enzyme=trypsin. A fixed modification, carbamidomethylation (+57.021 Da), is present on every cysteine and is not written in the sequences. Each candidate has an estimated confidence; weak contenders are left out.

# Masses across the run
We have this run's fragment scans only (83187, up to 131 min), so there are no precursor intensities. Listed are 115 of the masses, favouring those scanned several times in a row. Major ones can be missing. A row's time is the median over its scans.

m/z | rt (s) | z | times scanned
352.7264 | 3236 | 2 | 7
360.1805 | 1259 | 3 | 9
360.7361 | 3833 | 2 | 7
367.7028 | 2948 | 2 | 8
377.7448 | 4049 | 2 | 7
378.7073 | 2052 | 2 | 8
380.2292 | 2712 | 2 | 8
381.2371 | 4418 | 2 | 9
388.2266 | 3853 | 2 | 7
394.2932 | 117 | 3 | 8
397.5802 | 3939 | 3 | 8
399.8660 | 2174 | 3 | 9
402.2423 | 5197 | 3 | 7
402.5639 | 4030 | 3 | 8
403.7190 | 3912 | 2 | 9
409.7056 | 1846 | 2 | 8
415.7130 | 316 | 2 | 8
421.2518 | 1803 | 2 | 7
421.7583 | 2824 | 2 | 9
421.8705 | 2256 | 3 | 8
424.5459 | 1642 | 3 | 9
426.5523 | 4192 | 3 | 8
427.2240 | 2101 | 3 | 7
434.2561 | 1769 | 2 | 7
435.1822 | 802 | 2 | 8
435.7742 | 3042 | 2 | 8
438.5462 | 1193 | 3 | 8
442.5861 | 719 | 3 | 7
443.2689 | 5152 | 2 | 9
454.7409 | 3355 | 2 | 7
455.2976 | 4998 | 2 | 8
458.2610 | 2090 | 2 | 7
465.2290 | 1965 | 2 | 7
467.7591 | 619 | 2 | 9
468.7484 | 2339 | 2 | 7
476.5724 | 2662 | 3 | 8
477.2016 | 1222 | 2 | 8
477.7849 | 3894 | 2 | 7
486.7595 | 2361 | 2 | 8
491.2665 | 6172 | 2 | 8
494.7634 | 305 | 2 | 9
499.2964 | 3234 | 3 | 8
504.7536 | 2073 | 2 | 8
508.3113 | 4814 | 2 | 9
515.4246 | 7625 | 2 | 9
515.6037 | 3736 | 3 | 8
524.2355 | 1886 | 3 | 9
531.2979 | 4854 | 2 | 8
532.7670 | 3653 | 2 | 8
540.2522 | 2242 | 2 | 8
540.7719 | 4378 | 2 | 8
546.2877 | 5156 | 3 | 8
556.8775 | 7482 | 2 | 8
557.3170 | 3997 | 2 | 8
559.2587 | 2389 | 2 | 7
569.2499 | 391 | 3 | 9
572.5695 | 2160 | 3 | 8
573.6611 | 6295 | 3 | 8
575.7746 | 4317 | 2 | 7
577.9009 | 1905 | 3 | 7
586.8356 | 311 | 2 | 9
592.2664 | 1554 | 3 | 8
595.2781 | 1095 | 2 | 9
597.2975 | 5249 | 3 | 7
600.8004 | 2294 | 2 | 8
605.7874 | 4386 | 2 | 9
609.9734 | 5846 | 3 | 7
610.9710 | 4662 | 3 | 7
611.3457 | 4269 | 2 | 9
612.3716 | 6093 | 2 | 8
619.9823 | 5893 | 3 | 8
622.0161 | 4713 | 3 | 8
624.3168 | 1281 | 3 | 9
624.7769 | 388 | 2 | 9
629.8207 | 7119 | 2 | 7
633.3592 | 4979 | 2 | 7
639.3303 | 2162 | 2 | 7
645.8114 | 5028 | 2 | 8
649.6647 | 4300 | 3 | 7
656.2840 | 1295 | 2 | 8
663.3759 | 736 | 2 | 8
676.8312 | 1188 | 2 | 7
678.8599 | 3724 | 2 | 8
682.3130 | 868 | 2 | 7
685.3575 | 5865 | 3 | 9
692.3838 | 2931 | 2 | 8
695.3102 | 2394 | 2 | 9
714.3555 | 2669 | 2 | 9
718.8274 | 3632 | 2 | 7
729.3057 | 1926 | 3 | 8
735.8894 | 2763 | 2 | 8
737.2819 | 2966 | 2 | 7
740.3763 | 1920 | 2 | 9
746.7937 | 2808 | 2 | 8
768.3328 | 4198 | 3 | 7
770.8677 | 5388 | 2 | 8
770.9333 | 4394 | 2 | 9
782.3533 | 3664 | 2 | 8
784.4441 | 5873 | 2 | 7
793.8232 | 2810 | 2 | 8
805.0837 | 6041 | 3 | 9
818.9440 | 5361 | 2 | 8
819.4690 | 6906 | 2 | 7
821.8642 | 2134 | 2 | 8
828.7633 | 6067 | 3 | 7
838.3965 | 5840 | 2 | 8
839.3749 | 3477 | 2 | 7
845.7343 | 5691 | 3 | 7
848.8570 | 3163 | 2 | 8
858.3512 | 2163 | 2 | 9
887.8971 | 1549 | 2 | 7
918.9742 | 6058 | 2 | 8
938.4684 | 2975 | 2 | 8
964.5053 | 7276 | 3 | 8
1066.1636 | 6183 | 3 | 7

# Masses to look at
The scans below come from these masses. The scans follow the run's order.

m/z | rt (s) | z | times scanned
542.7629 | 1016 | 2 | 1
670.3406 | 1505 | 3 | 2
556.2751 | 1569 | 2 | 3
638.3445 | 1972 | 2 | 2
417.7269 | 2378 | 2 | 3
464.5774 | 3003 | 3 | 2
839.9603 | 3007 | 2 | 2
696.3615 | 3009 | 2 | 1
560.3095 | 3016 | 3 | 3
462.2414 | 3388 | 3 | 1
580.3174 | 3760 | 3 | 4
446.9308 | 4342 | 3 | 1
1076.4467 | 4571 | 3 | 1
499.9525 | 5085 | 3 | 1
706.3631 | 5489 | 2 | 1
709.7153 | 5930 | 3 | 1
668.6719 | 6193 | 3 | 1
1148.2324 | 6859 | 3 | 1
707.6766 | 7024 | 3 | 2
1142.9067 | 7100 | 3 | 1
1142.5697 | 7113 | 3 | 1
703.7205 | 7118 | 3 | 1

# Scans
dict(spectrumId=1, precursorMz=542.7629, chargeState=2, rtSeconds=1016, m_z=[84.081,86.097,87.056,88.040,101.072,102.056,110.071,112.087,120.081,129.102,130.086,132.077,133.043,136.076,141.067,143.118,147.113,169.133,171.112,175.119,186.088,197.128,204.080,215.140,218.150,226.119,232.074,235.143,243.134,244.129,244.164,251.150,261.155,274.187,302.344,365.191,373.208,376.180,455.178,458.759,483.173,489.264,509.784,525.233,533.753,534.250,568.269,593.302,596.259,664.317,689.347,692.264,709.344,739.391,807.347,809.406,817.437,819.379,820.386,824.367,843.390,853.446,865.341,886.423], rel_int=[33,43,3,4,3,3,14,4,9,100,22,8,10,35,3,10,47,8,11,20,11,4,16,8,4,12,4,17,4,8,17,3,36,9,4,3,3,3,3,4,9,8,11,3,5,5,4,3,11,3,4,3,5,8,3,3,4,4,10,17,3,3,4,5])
Fragment matches:
mz,ion
147.113,y1
261.155,y2
376.180,y3
489.264,y4
853.446,y7
232.074,b2
483.173,b4
596.259,b5
709.344,b6
824.367,b7
129.102,y1-H2O
130.086,y1-NH3
244.129,y2-NH3
807.347,b7-NH3
133.043,a1
204.080,a2
455.178,a4
533.753,precursor-H2O^2+
534.250,precursor-NH3^2+
365.191,int NHI
84.081,imm. K-NH3
86.097,imm. L/I
87.056,imm. N
88.040,imm. D
110.071,imm. H
Proposed peptides:
  CANHILDNK 0.99

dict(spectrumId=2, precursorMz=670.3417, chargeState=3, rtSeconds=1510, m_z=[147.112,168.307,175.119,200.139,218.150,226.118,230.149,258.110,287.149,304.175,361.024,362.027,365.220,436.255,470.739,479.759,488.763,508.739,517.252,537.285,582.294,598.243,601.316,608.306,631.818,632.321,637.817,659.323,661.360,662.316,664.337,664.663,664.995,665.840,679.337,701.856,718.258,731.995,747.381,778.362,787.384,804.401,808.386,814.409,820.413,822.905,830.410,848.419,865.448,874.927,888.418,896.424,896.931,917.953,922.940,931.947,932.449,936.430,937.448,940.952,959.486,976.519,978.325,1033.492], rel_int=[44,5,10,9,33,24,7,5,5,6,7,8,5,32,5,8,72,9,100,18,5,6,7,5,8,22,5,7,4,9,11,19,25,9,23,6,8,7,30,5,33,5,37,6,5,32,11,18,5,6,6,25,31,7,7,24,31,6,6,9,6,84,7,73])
Fragment matches:
mz,ion
147.112,y1
218.150,y2
365.220,y3
436.255,y4
608.306,y6
679.337,y7
808.386,y8
936.430,y9
1033.492,y10
517.252,y10^2+
631.818,y12^2+
304.175,b2
747.381,b6
848.419,b7
976.519,b8
488.763,b8^2+
537.285,b9^2+
601.316,b10^2+
665.840,b11^2+
787.384,b14^2+
822.905,b15^2+
896.424,b16^2+
931.947,b17^2+
200.139,y2-H2O
662.316,y7-NH3
508.739,y10-NH3^2+
287.149,b2-NH3
830.410,b7-H2O
959.486,b8-NH3
479.759,b8-H2O^2+
922.940,b17-H2O^2+
664.337,precursor-H2O^3+
664.663,precursor-NH3^3+
226.118,int PQ
230.149,int TK
258.110,int QE
598.243,int PQEAGD
664.995,precursor-NH3^3+ 13C
896.931,b16^2+ 13C
932.449,b17^2+ 13C
Proposed peptides:
  FRGKEETKPQEAGDAFAK 0.99

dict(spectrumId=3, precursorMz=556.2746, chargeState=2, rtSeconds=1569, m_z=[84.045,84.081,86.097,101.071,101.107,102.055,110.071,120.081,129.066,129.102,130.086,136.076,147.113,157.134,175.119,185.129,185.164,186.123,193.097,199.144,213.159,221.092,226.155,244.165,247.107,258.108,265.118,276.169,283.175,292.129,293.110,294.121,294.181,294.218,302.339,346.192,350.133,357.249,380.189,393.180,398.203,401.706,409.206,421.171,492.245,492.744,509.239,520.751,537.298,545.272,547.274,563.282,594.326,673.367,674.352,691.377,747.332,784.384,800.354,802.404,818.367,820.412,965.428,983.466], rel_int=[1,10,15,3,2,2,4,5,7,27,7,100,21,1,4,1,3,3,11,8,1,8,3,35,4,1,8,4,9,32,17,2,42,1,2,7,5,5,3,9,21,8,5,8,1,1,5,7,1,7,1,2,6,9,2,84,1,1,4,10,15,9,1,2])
Fragment matches:
mz,ion
147.113,y1
294.181,y2
409.206,y3
537.298,y4
594.326,y5
691.377,y6
346.192,y6^2+
820.412,y7
983.466,y8
492.245,y8^2+
520.751,y9^2+
129.066,b2
292.129,b3
421.171,b4
818.367,b8
965.428,b9
129.102,y1-H2O
130.086,y1-NH3
276.169,y2-H2O
673.367,y6-H2O
674.352,y6-NH3
802.404,y7-H2O
401.706,y7-H2O^2+
800.354,b8-H2O
101.071,a2
393.180,a4
547.274,precursor-H2O^2+
186.123,int GK
193.097,int GY-CO
221.092,int GY
283.175,int PGK
350.133,int GYE
398.203,int PGKD
545.272,int PGKDF
84.045,imm. E-H2O
84.081,imm. K-NH3
101.107,imm. K
102.055,imm. E
120.081,imm. F
136.076,imm. Y
492.744,y8^2+ 13C
Proposed peptides:
  AGYEPGKDFK 0.99

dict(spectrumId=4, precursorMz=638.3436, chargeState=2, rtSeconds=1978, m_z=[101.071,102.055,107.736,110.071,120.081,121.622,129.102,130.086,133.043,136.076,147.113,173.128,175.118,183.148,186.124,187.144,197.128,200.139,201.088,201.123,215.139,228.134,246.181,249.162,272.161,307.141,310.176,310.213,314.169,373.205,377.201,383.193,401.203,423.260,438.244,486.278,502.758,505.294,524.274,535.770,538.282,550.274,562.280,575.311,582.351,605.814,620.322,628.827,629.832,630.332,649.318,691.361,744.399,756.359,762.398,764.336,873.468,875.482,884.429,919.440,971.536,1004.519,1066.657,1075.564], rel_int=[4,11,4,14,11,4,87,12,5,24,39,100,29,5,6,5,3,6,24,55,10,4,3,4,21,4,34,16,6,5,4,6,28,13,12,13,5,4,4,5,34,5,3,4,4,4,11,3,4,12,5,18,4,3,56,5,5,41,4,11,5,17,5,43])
Fragment matches:
mz,ion
147.113,y1
377.201,y3
505.294,y4
620.322,y5
691.361,y6
762.398,y7
875.482,y8
438.244,y8^2+
1004.519,y9
502.758,y9^2+
1075.564,y10
538.282,y10^2+
201.123,b2
272.161,b3
401.203,b4
129.102,y1-H2O
130.086,y1-NH3
744.399,y7-H2O
383.193,b4-H2O
173.128,a2
373.205,a4
629.832,precursor-NH3^2+
201.088,int AE
314.169,int IAE
102.055,imm. E
Proposed peptides:
  SIAEIAADKTEK 0.99

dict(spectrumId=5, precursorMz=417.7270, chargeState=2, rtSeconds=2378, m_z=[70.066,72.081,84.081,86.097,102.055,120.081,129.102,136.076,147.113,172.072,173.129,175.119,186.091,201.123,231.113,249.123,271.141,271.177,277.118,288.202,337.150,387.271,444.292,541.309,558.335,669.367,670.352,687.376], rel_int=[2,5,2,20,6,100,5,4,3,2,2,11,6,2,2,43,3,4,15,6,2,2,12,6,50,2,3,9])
Fragment matches:
mz,ion
175.119,y1
288.202,y2
387.271,y3
444.292,y4
558.335,y5
687.376,y6
277.118,b2
271.177,y2-NH3
541.309,y5-NH3
669.367,y6-H2O
670.352,y6-NH3
249.123,a2
172.072,int NG
271.141,int NGV
72.081,imm. V
86.097,imm. L/I
102.055,imm. E
120.081,imm. F
Proposed peptides:
  FENGVLR 0.99

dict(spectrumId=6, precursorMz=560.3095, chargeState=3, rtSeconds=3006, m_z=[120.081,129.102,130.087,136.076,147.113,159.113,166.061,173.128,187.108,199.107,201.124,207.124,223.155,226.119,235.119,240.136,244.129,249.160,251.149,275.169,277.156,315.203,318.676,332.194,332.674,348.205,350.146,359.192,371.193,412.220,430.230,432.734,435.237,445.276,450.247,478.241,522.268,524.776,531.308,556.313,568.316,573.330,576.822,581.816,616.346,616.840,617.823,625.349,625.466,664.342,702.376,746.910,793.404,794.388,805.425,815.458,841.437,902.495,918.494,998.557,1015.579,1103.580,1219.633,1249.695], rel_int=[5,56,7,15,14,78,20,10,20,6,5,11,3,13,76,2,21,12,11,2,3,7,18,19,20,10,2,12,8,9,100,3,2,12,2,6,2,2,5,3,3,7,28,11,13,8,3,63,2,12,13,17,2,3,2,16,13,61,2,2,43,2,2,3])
Fragment matches:
mz,ion
147.113,y1
275.169,y2
332.194,y3
445.276,y4
573.330,y5
702.376,y6
815.458,y7
902.495,y8
1015.579,y9
576.822,y10^2+
1249.695,y11
625.349,y11^2+
746.910,y13^2+
187.108,b2
315.203,b3
430.230,b4
664.342,b6
332.674,b6^2+
432.734,b8^2+
617.823,b11^2+
129.102,y1-H2O
130.087,y1-NH3
556.313,y5-NH3
998.557,y9-NH3
616.346,y11-H2O^2+
616.840,y11-NH3^2+
412.220,b4-H2O
159.113,a2
173.128,int LS-CO
201.124,int LS
207.124,int PH-CO
223.155,int HL-CO
235.119,int PH
244.129,int KD
251.149,int HL
348.205,int PHL
350.146,int DPH
371.193,int LEQ
435.237,int PHLS
478.241,int KDPH
Proposed peptides:
  SVKDPHLSLEQLGQK 0.99

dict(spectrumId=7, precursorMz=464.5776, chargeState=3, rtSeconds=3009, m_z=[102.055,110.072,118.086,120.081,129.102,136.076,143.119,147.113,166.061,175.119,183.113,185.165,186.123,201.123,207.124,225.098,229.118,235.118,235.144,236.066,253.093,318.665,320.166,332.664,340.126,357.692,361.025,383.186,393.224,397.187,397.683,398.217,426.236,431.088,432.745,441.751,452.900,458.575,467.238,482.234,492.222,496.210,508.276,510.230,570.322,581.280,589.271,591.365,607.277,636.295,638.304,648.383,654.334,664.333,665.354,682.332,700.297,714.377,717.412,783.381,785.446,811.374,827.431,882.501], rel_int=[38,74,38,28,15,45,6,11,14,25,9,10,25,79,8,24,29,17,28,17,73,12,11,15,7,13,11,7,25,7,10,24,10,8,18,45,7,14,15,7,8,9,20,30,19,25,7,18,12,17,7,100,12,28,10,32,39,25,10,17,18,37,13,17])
Fragment matches:
mz,ion
175.119,y1
591.365,y5
648.383,y6
785.446,y7
393.224,y7^2+
882.501,y8
441.751,y8^2+
570.322,y11^2+
426.236,y12^3+
253.093,b2
340.126,b3
510.230,b5
607.277,b6
492.222,b5-H2O
589.271,b6-H2O
225.098,a2
482.234,a5
458.575,precursor-H2O^3+
110.072,imm. H
120.081,imm. F
Proposed peptides:
  DHSGIPHGGFVIR 0.99

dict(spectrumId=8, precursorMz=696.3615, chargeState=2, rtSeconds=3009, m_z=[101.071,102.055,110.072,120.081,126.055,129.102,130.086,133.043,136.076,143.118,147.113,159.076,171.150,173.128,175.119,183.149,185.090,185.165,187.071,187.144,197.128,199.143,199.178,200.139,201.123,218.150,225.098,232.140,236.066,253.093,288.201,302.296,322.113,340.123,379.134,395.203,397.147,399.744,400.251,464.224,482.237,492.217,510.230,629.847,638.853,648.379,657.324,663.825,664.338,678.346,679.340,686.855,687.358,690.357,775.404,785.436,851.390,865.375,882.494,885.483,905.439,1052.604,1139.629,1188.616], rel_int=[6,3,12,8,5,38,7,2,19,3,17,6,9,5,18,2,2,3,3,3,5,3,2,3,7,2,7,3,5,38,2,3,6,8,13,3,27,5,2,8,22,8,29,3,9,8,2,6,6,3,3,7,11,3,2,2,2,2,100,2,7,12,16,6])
Same neutral mass as scan 7, at another charge and at about the same time. The peaks in common include scan 7's b2, b3, b5, y1, y6, y7 and y8.
Fragment matches:
mz,ion
175.119,y1
288.201,y2
648.379,y6
785.436,y7
882.494,y8
1052.604,y10
1139.629,y11
638.853,y12^2+
253.093,b2
340.123,b3
397.147,b4
510.230,b5
629.847,y12-H2O^2+
322.113,b3-H2O
379.134,b4-H2O
492.217,b5-H2O
225.098,a2
482.237,a5
687.358,precursor-H2O^2+
395.203,int HSGI
110.072,imm. H
120.081,imm. F
Proposed peptides:
  DHSGIPHGGFVIR 0.99

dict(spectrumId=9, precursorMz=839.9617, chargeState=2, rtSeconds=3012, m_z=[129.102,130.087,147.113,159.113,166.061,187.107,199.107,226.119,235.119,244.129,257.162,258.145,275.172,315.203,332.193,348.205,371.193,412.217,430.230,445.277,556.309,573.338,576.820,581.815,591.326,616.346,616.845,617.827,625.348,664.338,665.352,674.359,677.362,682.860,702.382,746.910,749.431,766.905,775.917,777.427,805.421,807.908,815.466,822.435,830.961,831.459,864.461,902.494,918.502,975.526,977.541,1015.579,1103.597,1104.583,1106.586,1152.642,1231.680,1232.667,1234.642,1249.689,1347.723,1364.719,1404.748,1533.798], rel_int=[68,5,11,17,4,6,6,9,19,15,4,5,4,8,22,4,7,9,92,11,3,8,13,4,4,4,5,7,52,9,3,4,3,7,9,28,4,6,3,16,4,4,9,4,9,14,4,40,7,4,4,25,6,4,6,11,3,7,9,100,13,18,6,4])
The same neutral mass as scan 6, at another charge and at about the same time. The peaks in common include that scan's y6, y7, y8, y9, y10^2+, y11, y11^2+ and y13^2+.
Fragment matches:
mz,ion
147.113,y1
275.172,y2
332.193,y3
445.277,y4
573.338,y5
702.382,y6
815.466,y7
902.494,y8
1015.579,y9
1152.642,y10
576.820,y10^2+
1249.689,y11
625.348,y11^2+
1364.719,y12
682.860,y12^2+
746.910,y13^2+
187.107,b2
315.203,b3
430.230,b4
664.338,b6
777.427,b7
864.461,b8
977.541,b9
1106.586,b10
1234.642,b11
617.827,b11^2+
1347.723,b12
674.359,b12^2+
1404.748,b13
766.905,b14^2+
129.102,y1-H2O
130.087,y1-NH3
257.162,y2-H2O
258.145,y2-NH3
556.309,y5-NH3
1231.680,y11-H2O
1232.667,y11-NH3
616.346,y11-H2O^2+
412.217,b4-H2O
159.113,a2
749.431,a7
830.961,precursor-H2O^2+
235.119,int PH
244.129,int KD
348.205,int PHL
371.193,int LEQ
677.362,int PHLSLE
616.845,y11-H2O^2+ 13C
831.459,precursor-H2O^2+ 13C
Proposed peptides:
  SVKDPHLSLEQLGQK 0.99

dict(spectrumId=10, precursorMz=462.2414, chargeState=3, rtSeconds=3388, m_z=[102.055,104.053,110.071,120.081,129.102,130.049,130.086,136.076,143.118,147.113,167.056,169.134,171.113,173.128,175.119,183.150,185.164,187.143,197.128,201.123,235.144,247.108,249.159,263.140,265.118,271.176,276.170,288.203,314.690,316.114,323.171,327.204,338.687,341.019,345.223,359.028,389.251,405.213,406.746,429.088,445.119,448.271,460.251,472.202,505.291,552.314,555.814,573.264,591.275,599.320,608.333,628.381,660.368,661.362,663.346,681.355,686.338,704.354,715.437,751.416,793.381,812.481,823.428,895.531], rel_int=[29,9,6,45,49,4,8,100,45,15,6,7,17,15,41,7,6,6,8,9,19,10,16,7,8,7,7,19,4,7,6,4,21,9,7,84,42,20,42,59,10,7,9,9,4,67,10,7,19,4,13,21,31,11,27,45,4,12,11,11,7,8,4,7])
Fragment matches:
mz,ion
175.119,y1
288.203,y2
389.251,y3
552.314,y4
681.355,y5
276.170,b2
405.213,b3
591.275,b5
704.354,b6
271.176,y2-NH3
663.346,y5-H2O
573.264,b5-H2O
316.114,int EEG
102.055,imm. E
120.081,imm. F
136.076,imm. Y
Proposed peptides:
  FKEEGIEYTIR 0.99

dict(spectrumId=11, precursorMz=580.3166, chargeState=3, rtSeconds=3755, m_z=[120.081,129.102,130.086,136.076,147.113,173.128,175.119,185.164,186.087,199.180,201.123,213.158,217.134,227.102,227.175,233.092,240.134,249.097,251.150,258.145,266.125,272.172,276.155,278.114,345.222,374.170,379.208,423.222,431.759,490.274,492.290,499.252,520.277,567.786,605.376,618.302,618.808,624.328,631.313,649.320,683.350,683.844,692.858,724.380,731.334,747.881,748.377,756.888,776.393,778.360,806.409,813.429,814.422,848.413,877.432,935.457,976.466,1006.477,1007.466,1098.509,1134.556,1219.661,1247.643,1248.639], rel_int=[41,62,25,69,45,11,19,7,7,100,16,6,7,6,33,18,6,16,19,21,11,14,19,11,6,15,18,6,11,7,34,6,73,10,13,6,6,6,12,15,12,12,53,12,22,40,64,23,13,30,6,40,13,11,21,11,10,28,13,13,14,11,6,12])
Fragment matches:
mz,ion
147.113,y1
276.155,y2
423.222,y3
520.277,y4
649.320,y5
778.360,y6
877.432,y7
1006.477,y8
1134.556,y9
567.786,y9^2+
1247.643,y10
624.328,y10^2+
692.858,y11^2+
756.888,y12^2+
813.429,y13^2+
227.175,b2
492.290,b4
605.376,b5
431.759,b7^2+
1219.661,b10
129.102,y1-H2O
130.086,y1-NH3
258.145,y2-H2O
631.313,y5-H2O
683.844,y11-H2O^2+
747.881,y12-H2O^2+
748.377,y12-NH3^2+
199.180,a2
227.102,int EP
251.150,int HL
266.125,int QH
374.170,int EPF
379.208,int LQH
120.081,imm. F
Proposed peptides:
  LLQHLKEVEEPFEK 0.99

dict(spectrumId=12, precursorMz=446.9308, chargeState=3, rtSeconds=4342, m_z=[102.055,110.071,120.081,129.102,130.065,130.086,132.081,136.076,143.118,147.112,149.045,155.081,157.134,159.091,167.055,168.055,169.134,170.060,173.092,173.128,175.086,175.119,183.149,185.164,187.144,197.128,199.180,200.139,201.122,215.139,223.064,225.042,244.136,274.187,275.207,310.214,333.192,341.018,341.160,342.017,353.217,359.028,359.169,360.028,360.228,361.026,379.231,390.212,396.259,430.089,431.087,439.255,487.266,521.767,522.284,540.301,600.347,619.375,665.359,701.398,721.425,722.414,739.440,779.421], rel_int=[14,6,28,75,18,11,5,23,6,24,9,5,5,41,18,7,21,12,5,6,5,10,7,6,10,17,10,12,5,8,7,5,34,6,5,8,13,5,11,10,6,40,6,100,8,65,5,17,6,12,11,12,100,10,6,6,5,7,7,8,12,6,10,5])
Fragment matches:
mz,ion
147.112,y1
333.192,y2
390.212,y3
487.266,y4
244.136,y4^2+
600.347,y5
701.398,y6
200.139,b2
396.259,b4
739.440,b7
129.102,y1-H2O
130.086,y1-NH3
379.231,b4-NH3
721.425,b7-H2O
310.214,int PVL
341.160,int PGW
439.255,int PVLE
540.301,int PVLET
102.055,imm. E
159.091,imm. W
Proposed peptides:
  AKPVLETLPGWK 0.99

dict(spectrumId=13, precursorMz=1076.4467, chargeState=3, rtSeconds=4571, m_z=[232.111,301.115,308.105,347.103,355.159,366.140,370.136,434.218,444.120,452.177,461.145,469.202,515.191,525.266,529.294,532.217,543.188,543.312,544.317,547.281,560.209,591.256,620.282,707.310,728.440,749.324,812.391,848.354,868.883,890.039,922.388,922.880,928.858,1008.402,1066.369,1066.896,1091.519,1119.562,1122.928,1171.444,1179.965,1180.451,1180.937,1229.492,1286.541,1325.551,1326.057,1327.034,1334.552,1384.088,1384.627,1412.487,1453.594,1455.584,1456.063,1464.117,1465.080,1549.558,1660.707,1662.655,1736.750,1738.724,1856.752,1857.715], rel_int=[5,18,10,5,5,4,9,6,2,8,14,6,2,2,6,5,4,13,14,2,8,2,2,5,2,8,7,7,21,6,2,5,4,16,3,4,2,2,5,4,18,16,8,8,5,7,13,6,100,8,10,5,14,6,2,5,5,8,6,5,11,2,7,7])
Fragment matches:
mz,ion
434.218,y3
620.282,y5
749.324,y6
1008.402,y9
1412.487,y12
1549.558,y13
1662.655,y14
1856.752,y16
928.858,y16^2+
1122.928,y19^2+
1179.965,y20^2+
1229.492,y21^2+
1334.552,y23^2+
1384.088,y24^2+
1464.117,y25^2+
301.115,b3
461.145,b4
560.209,b5
532.217,y4-NH3
1171.444,y20-NH3^2+
1325.551,y23-H2O^2+
1326.057,y23-NH3^2+
1455.584,y25-NH3^2+
444.120,b4-NH3
543.188,b5-NH3
347.103,int GEC
Proposed peptides:
  NGECVPLVNLCDGHLHCEDGSDEADCVR 0.99

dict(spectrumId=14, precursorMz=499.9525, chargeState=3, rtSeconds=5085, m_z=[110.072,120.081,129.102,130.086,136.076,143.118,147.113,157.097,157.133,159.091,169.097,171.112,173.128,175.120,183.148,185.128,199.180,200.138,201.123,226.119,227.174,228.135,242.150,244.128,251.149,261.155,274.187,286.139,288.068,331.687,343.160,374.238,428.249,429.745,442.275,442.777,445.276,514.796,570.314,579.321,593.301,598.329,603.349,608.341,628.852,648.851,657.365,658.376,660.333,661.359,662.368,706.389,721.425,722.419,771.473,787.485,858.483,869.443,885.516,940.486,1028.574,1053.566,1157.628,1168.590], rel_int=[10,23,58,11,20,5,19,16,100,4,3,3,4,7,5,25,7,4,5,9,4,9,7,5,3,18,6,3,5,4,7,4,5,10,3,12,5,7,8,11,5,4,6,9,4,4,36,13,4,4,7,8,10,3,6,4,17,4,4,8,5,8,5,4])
Fragment matches:
mz,ion
147.113,y1
261.155,y2
374.238,y3
445.276,y4
608.341,y5
721.425,y6
858.483,y7
429.745,y7^2+
514.796,y9^2+
1157.628,y10
579.321,y10^2+
628.852,y11^2+
657.365,y12^2+
185.128,b2
242.150,b3
1053.566,b10
129.102,y1-H2O
130.086,y1-NH3
244.128,y2-NH3
428.249,y4-NH3
570.314,y10-H2O^2+
648.851,y12-NH3^2+
157.133,a2
143.118,int LG-CO
157.097,int GV
171.112,int LG
200.138,int LN-CO
228.135,int LN
251.149,int IH
286.139,int GVE
343.160,int GVEG
110.072,imm. H
136.076,imm. Y
Proposed peptides:
  ALGVEGIHLYALNK 0.99

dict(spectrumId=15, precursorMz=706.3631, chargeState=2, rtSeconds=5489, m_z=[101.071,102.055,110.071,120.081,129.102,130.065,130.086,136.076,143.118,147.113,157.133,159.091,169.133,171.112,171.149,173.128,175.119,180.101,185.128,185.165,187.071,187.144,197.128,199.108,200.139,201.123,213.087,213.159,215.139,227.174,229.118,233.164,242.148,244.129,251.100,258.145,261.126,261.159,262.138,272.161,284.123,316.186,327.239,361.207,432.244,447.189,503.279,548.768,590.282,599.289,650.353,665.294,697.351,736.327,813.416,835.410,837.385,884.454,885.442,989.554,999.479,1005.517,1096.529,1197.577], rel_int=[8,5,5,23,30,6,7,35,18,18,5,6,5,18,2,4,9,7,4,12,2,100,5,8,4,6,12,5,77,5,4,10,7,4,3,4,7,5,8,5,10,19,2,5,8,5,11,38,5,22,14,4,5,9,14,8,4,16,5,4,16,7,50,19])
Fragment matches:
mz,ion
147.113,y1
262.138,y2
361.207,y3
432.244,y4
503.279,y5
650.353,y6
813.416,y7
884.454,y8
999.479,y9
1096.529,y10
548.768,y10^2+
1197.577,y11
599.289,y11^2+
215.139,b2
316.186,b3
129.102,y1-H2O
130.086,y1-NH3
244.129,y2-H2O
590.282,y11-H2O^2+
197.128,b2-H2O
187.144,a2
697.351,precursor-H2O^2+
143.118,int AV-CO
171.112,int AV
187.071,int DA
199.108,int TP
213.087,int PD
242.148,int AAV
284.123,int PDA
447.189,int PDAY
665.294,int PDAYFA
120.081,imm. F
136.076,imm. Y
Proposed peptides:
  TITPDAYFAAVDK 0.90

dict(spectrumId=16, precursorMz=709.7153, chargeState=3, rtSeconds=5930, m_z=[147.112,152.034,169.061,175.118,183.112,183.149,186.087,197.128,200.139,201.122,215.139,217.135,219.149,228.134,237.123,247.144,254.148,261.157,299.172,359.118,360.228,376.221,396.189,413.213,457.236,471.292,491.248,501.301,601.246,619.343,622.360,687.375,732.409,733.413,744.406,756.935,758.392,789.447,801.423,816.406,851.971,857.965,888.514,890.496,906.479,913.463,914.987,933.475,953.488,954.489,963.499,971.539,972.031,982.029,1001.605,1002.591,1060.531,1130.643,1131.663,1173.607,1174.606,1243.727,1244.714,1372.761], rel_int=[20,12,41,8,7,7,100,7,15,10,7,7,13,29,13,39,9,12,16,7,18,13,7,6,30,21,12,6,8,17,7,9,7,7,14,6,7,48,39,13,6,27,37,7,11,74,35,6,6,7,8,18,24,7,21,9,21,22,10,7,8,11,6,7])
Fragment matches: no assignments
Proposed peptides: not identified

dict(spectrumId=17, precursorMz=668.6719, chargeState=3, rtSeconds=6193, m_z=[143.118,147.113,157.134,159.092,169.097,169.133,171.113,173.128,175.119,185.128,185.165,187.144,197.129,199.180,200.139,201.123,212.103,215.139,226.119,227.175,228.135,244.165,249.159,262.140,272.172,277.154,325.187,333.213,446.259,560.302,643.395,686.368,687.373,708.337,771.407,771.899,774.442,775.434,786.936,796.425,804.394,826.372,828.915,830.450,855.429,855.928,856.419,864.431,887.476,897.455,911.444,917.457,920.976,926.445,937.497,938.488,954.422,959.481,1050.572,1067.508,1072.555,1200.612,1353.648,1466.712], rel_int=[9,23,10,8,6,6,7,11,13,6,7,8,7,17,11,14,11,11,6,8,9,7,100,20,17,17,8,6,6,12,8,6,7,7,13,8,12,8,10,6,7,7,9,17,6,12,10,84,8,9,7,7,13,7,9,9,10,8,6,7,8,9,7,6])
Fragment matches: no assignments
Proposed peptides: none found

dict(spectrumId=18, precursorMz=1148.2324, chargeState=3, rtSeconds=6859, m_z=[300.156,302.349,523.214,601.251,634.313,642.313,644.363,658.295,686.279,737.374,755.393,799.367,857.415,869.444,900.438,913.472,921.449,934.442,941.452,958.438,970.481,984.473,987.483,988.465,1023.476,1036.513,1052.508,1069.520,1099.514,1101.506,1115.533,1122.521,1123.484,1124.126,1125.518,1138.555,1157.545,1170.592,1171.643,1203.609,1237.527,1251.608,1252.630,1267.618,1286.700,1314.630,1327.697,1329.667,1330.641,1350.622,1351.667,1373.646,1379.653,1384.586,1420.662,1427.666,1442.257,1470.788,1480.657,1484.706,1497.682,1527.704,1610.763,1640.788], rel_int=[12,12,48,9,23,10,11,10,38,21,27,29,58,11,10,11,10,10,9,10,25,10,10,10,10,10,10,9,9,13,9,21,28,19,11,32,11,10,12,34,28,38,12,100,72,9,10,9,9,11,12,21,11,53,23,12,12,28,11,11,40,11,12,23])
Fragment matches:
mz,ion
869.444,y7
1099.514,y9
1170.592,y10
1267.618,y11
634.313,y11^2+
1640.788,y15
300.156,b3
642.313,b7
755.393,b8
1373.646,b14
1069.520,y20-H2O^2+
737.374,b8-H2O
Proposed peptides:
  AVEAGVDIIDTAMSPFALGTSQPATEVM(ox)VETFK with an M+1 precursor 0.90

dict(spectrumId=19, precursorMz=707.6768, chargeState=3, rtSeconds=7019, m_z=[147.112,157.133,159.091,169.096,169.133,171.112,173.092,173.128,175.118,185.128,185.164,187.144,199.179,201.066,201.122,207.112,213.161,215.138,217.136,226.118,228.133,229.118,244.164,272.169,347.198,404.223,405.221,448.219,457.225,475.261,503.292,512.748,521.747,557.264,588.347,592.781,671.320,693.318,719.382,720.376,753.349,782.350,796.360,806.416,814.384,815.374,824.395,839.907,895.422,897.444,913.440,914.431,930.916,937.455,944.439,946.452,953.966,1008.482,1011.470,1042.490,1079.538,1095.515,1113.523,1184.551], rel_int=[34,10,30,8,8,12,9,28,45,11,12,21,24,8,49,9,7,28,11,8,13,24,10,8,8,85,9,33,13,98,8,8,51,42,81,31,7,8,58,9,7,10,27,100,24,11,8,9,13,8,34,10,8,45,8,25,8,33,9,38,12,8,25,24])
Fragment matches: no assignments
Proposed peptides: none found

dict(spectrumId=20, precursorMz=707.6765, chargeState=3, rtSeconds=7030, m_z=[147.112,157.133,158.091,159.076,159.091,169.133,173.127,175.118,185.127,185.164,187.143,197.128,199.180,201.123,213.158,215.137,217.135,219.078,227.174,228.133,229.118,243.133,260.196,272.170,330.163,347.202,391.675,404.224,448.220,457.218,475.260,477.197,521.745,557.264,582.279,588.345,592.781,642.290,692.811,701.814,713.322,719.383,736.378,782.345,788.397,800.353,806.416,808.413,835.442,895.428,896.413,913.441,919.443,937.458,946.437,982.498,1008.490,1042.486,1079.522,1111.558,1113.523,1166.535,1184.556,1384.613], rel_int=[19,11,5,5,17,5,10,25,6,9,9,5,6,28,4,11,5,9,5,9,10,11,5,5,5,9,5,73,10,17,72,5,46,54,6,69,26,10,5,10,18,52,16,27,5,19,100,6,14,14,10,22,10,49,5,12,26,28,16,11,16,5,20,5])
Fragment matches: no assignments
Proposed peptides: no peptide assigned

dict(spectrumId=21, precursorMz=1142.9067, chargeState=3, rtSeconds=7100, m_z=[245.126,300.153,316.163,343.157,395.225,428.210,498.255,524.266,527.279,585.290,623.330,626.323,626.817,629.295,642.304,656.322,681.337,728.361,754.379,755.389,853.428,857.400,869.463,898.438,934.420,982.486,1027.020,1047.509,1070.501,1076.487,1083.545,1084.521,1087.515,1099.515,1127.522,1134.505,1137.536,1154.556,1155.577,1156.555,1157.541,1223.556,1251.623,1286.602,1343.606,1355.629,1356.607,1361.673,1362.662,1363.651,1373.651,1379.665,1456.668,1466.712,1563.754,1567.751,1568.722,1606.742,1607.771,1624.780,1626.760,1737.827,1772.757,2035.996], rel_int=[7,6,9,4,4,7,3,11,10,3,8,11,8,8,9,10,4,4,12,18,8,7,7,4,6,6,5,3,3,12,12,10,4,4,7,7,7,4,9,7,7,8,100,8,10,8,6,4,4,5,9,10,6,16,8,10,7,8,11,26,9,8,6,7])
Fragment matches:
mz,ion
395.225,y3
524.266,y4
623.330,y5
754.379,y6
853.428,y7
982.486,y8
1083.545,y9
1154.556,y10
1251.623,y11
626.323,y11^2+
1379.665,y12
1466.712,y13
1567.751,y14
1624.780,y15
1027.020,y19^2+
1563.754,y30^2+
300.153,b3
428.210,b5
527.279,b6
642.304,b7
755.389,b8
1155.577,b12
1286.602,b13
1373.651,b14
1137.536,y10-NH3
1361.673,y12-H2O
1362.662,y12-NH3
681.337,y12-H2O^2+
1606.742,y15-H2O
1607.771,y15-NH3
2035.996,y19-NH3
1127.522,y21-NH3^2+
1355.629,b14-H2O
245.126,int PF
316.163,int PFA
343.157,int AGVD
498.255,int PATEV
629.295,int PATEVM
Proposed peptides:
  AVEAGVDIIDTAMSPFALGTSQPATEVMVETFK with an M+1 precursor 0.99

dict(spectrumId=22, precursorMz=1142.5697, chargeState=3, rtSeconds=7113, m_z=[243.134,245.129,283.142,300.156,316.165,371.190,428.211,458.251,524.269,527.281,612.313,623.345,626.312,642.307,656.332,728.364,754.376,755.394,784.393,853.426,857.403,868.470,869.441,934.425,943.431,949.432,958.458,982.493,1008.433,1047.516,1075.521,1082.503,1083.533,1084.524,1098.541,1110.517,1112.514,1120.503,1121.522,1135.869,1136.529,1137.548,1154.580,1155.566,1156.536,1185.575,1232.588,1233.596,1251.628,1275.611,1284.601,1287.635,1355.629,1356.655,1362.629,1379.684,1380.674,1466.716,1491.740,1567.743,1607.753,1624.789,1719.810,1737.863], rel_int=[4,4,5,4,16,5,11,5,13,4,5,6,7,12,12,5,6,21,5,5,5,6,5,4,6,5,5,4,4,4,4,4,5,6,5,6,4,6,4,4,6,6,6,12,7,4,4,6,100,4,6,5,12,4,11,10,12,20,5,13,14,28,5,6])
Fragment matches:
mz,ion
524.269,y4
623.345,y5
754.376,y6
982.493,y8
1083.533,y9
1154.580,y10
1251.628,y11
626.312,y11^2+
1379.684,y12
1466.716,y13
1567.743,y14
784.393,y14^2+
1624.789,y15
1737.863,y16
869.441,y16^2+
300.156,b3
371.190,b4
428.211,b5
527.281,b6
642.307,b7
755.394,b8
868.470,b9
1155.566,b12
1137.548,y10-NH3
1233.596,y11-H2O
1607.753,y15-NH3
1355.629,b14-H2O
245.129,int PF
316.165,int PFA
Proposed peptides:
  AVEAGVDIIDTAMSPFALGTSQPATEVMVETFK 0.99

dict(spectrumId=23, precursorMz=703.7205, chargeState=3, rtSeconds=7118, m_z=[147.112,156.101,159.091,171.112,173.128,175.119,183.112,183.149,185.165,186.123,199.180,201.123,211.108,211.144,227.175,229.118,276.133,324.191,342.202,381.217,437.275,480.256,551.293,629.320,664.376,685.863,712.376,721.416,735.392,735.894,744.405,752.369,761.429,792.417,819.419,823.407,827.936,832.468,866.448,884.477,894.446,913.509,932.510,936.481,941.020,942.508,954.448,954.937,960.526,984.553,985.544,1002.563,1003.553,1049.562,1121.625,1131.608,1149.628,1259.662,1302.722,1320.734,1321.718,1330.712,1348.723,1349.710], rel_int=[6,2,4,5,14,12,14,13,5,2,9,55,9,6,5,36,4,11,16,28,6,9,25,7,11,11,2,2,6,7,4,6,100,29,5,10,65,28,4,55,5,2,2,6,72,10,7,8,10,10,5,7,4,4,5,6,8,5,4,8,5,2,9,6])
Fragment matches:
mz,ion
147.112,y1
823.407,y8
936.481,y9
1348.723,y13
884.477,y17^2+
941.020,y18^2+
229.118,b2
342.202,b3
761.429,b7
381.217,b7^2+
832.468,b8
1131.608,y11-NH3
1259.662,y12-H2O
1330.712,y13-H2O
932.510,y18-NH3^2+
211.108,b2-H2O
324.191,b3-H2O
744.405,b7-NH3
735.894,b14-H2O^2+
201.123,a2
227.175,int II
Proposed peptides:
  N(deam)IIKAYGAELVLSDGTKGMK 0.50
  NIIKAYGAELVLSDGTKGMK with an M+1 precursor 0.15

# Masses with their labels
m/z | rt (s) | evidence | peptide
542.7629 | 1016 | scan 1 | CANHILDNK
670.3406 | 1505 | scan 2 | FRGKEETKPQEAGDAFAK
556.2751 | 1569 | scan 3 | AGYEPGKDFK
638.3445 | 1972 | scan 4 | SIAEIAADKTEK
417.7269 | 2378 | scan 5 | FENGVLR
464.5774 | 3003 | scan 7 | DHSGIPHGGFVIR
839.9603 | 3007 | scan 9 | SVKDPHLSLEQLGQK
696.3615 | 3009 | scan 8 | DHSGIPHGGFVIR
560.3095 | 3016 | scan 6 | SVKDPHLSLEQLGQK
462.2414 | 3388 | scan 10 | FKEEGIEYTIR
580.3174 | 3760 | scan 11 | LLQHLKEVEEPFEK
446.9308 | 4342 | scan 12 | AKPVLETLPGWK
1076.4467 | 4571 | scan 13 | NGECVPLVNLCDGHLHCEDGSDEADCVR
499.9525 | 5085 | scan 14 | ALGVEGIHLYALNK
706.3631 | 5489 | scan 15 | TITPDAYFAAVDK
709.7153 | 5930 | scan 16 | unlabelled
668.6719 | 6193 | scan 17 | unlabelled
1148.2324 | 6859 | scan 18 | AVEAGVDIIDTAMSPFALGTSQPATEVM(ox)VETFK with an M+1 precursor
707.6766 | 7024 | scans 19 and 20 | unlabelled
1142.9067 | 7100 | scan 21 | AVEAGVDIIDTAMSPFALGTSQPATEVMVETFK with an M+1 precursor
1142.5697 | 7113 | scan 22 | AVEAGVDIIDTAMSPFALGTSQPATEVMVETFK
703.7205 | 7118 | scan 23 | N(deam)IIKAYGAELVLSDGTKGMK (uncertain)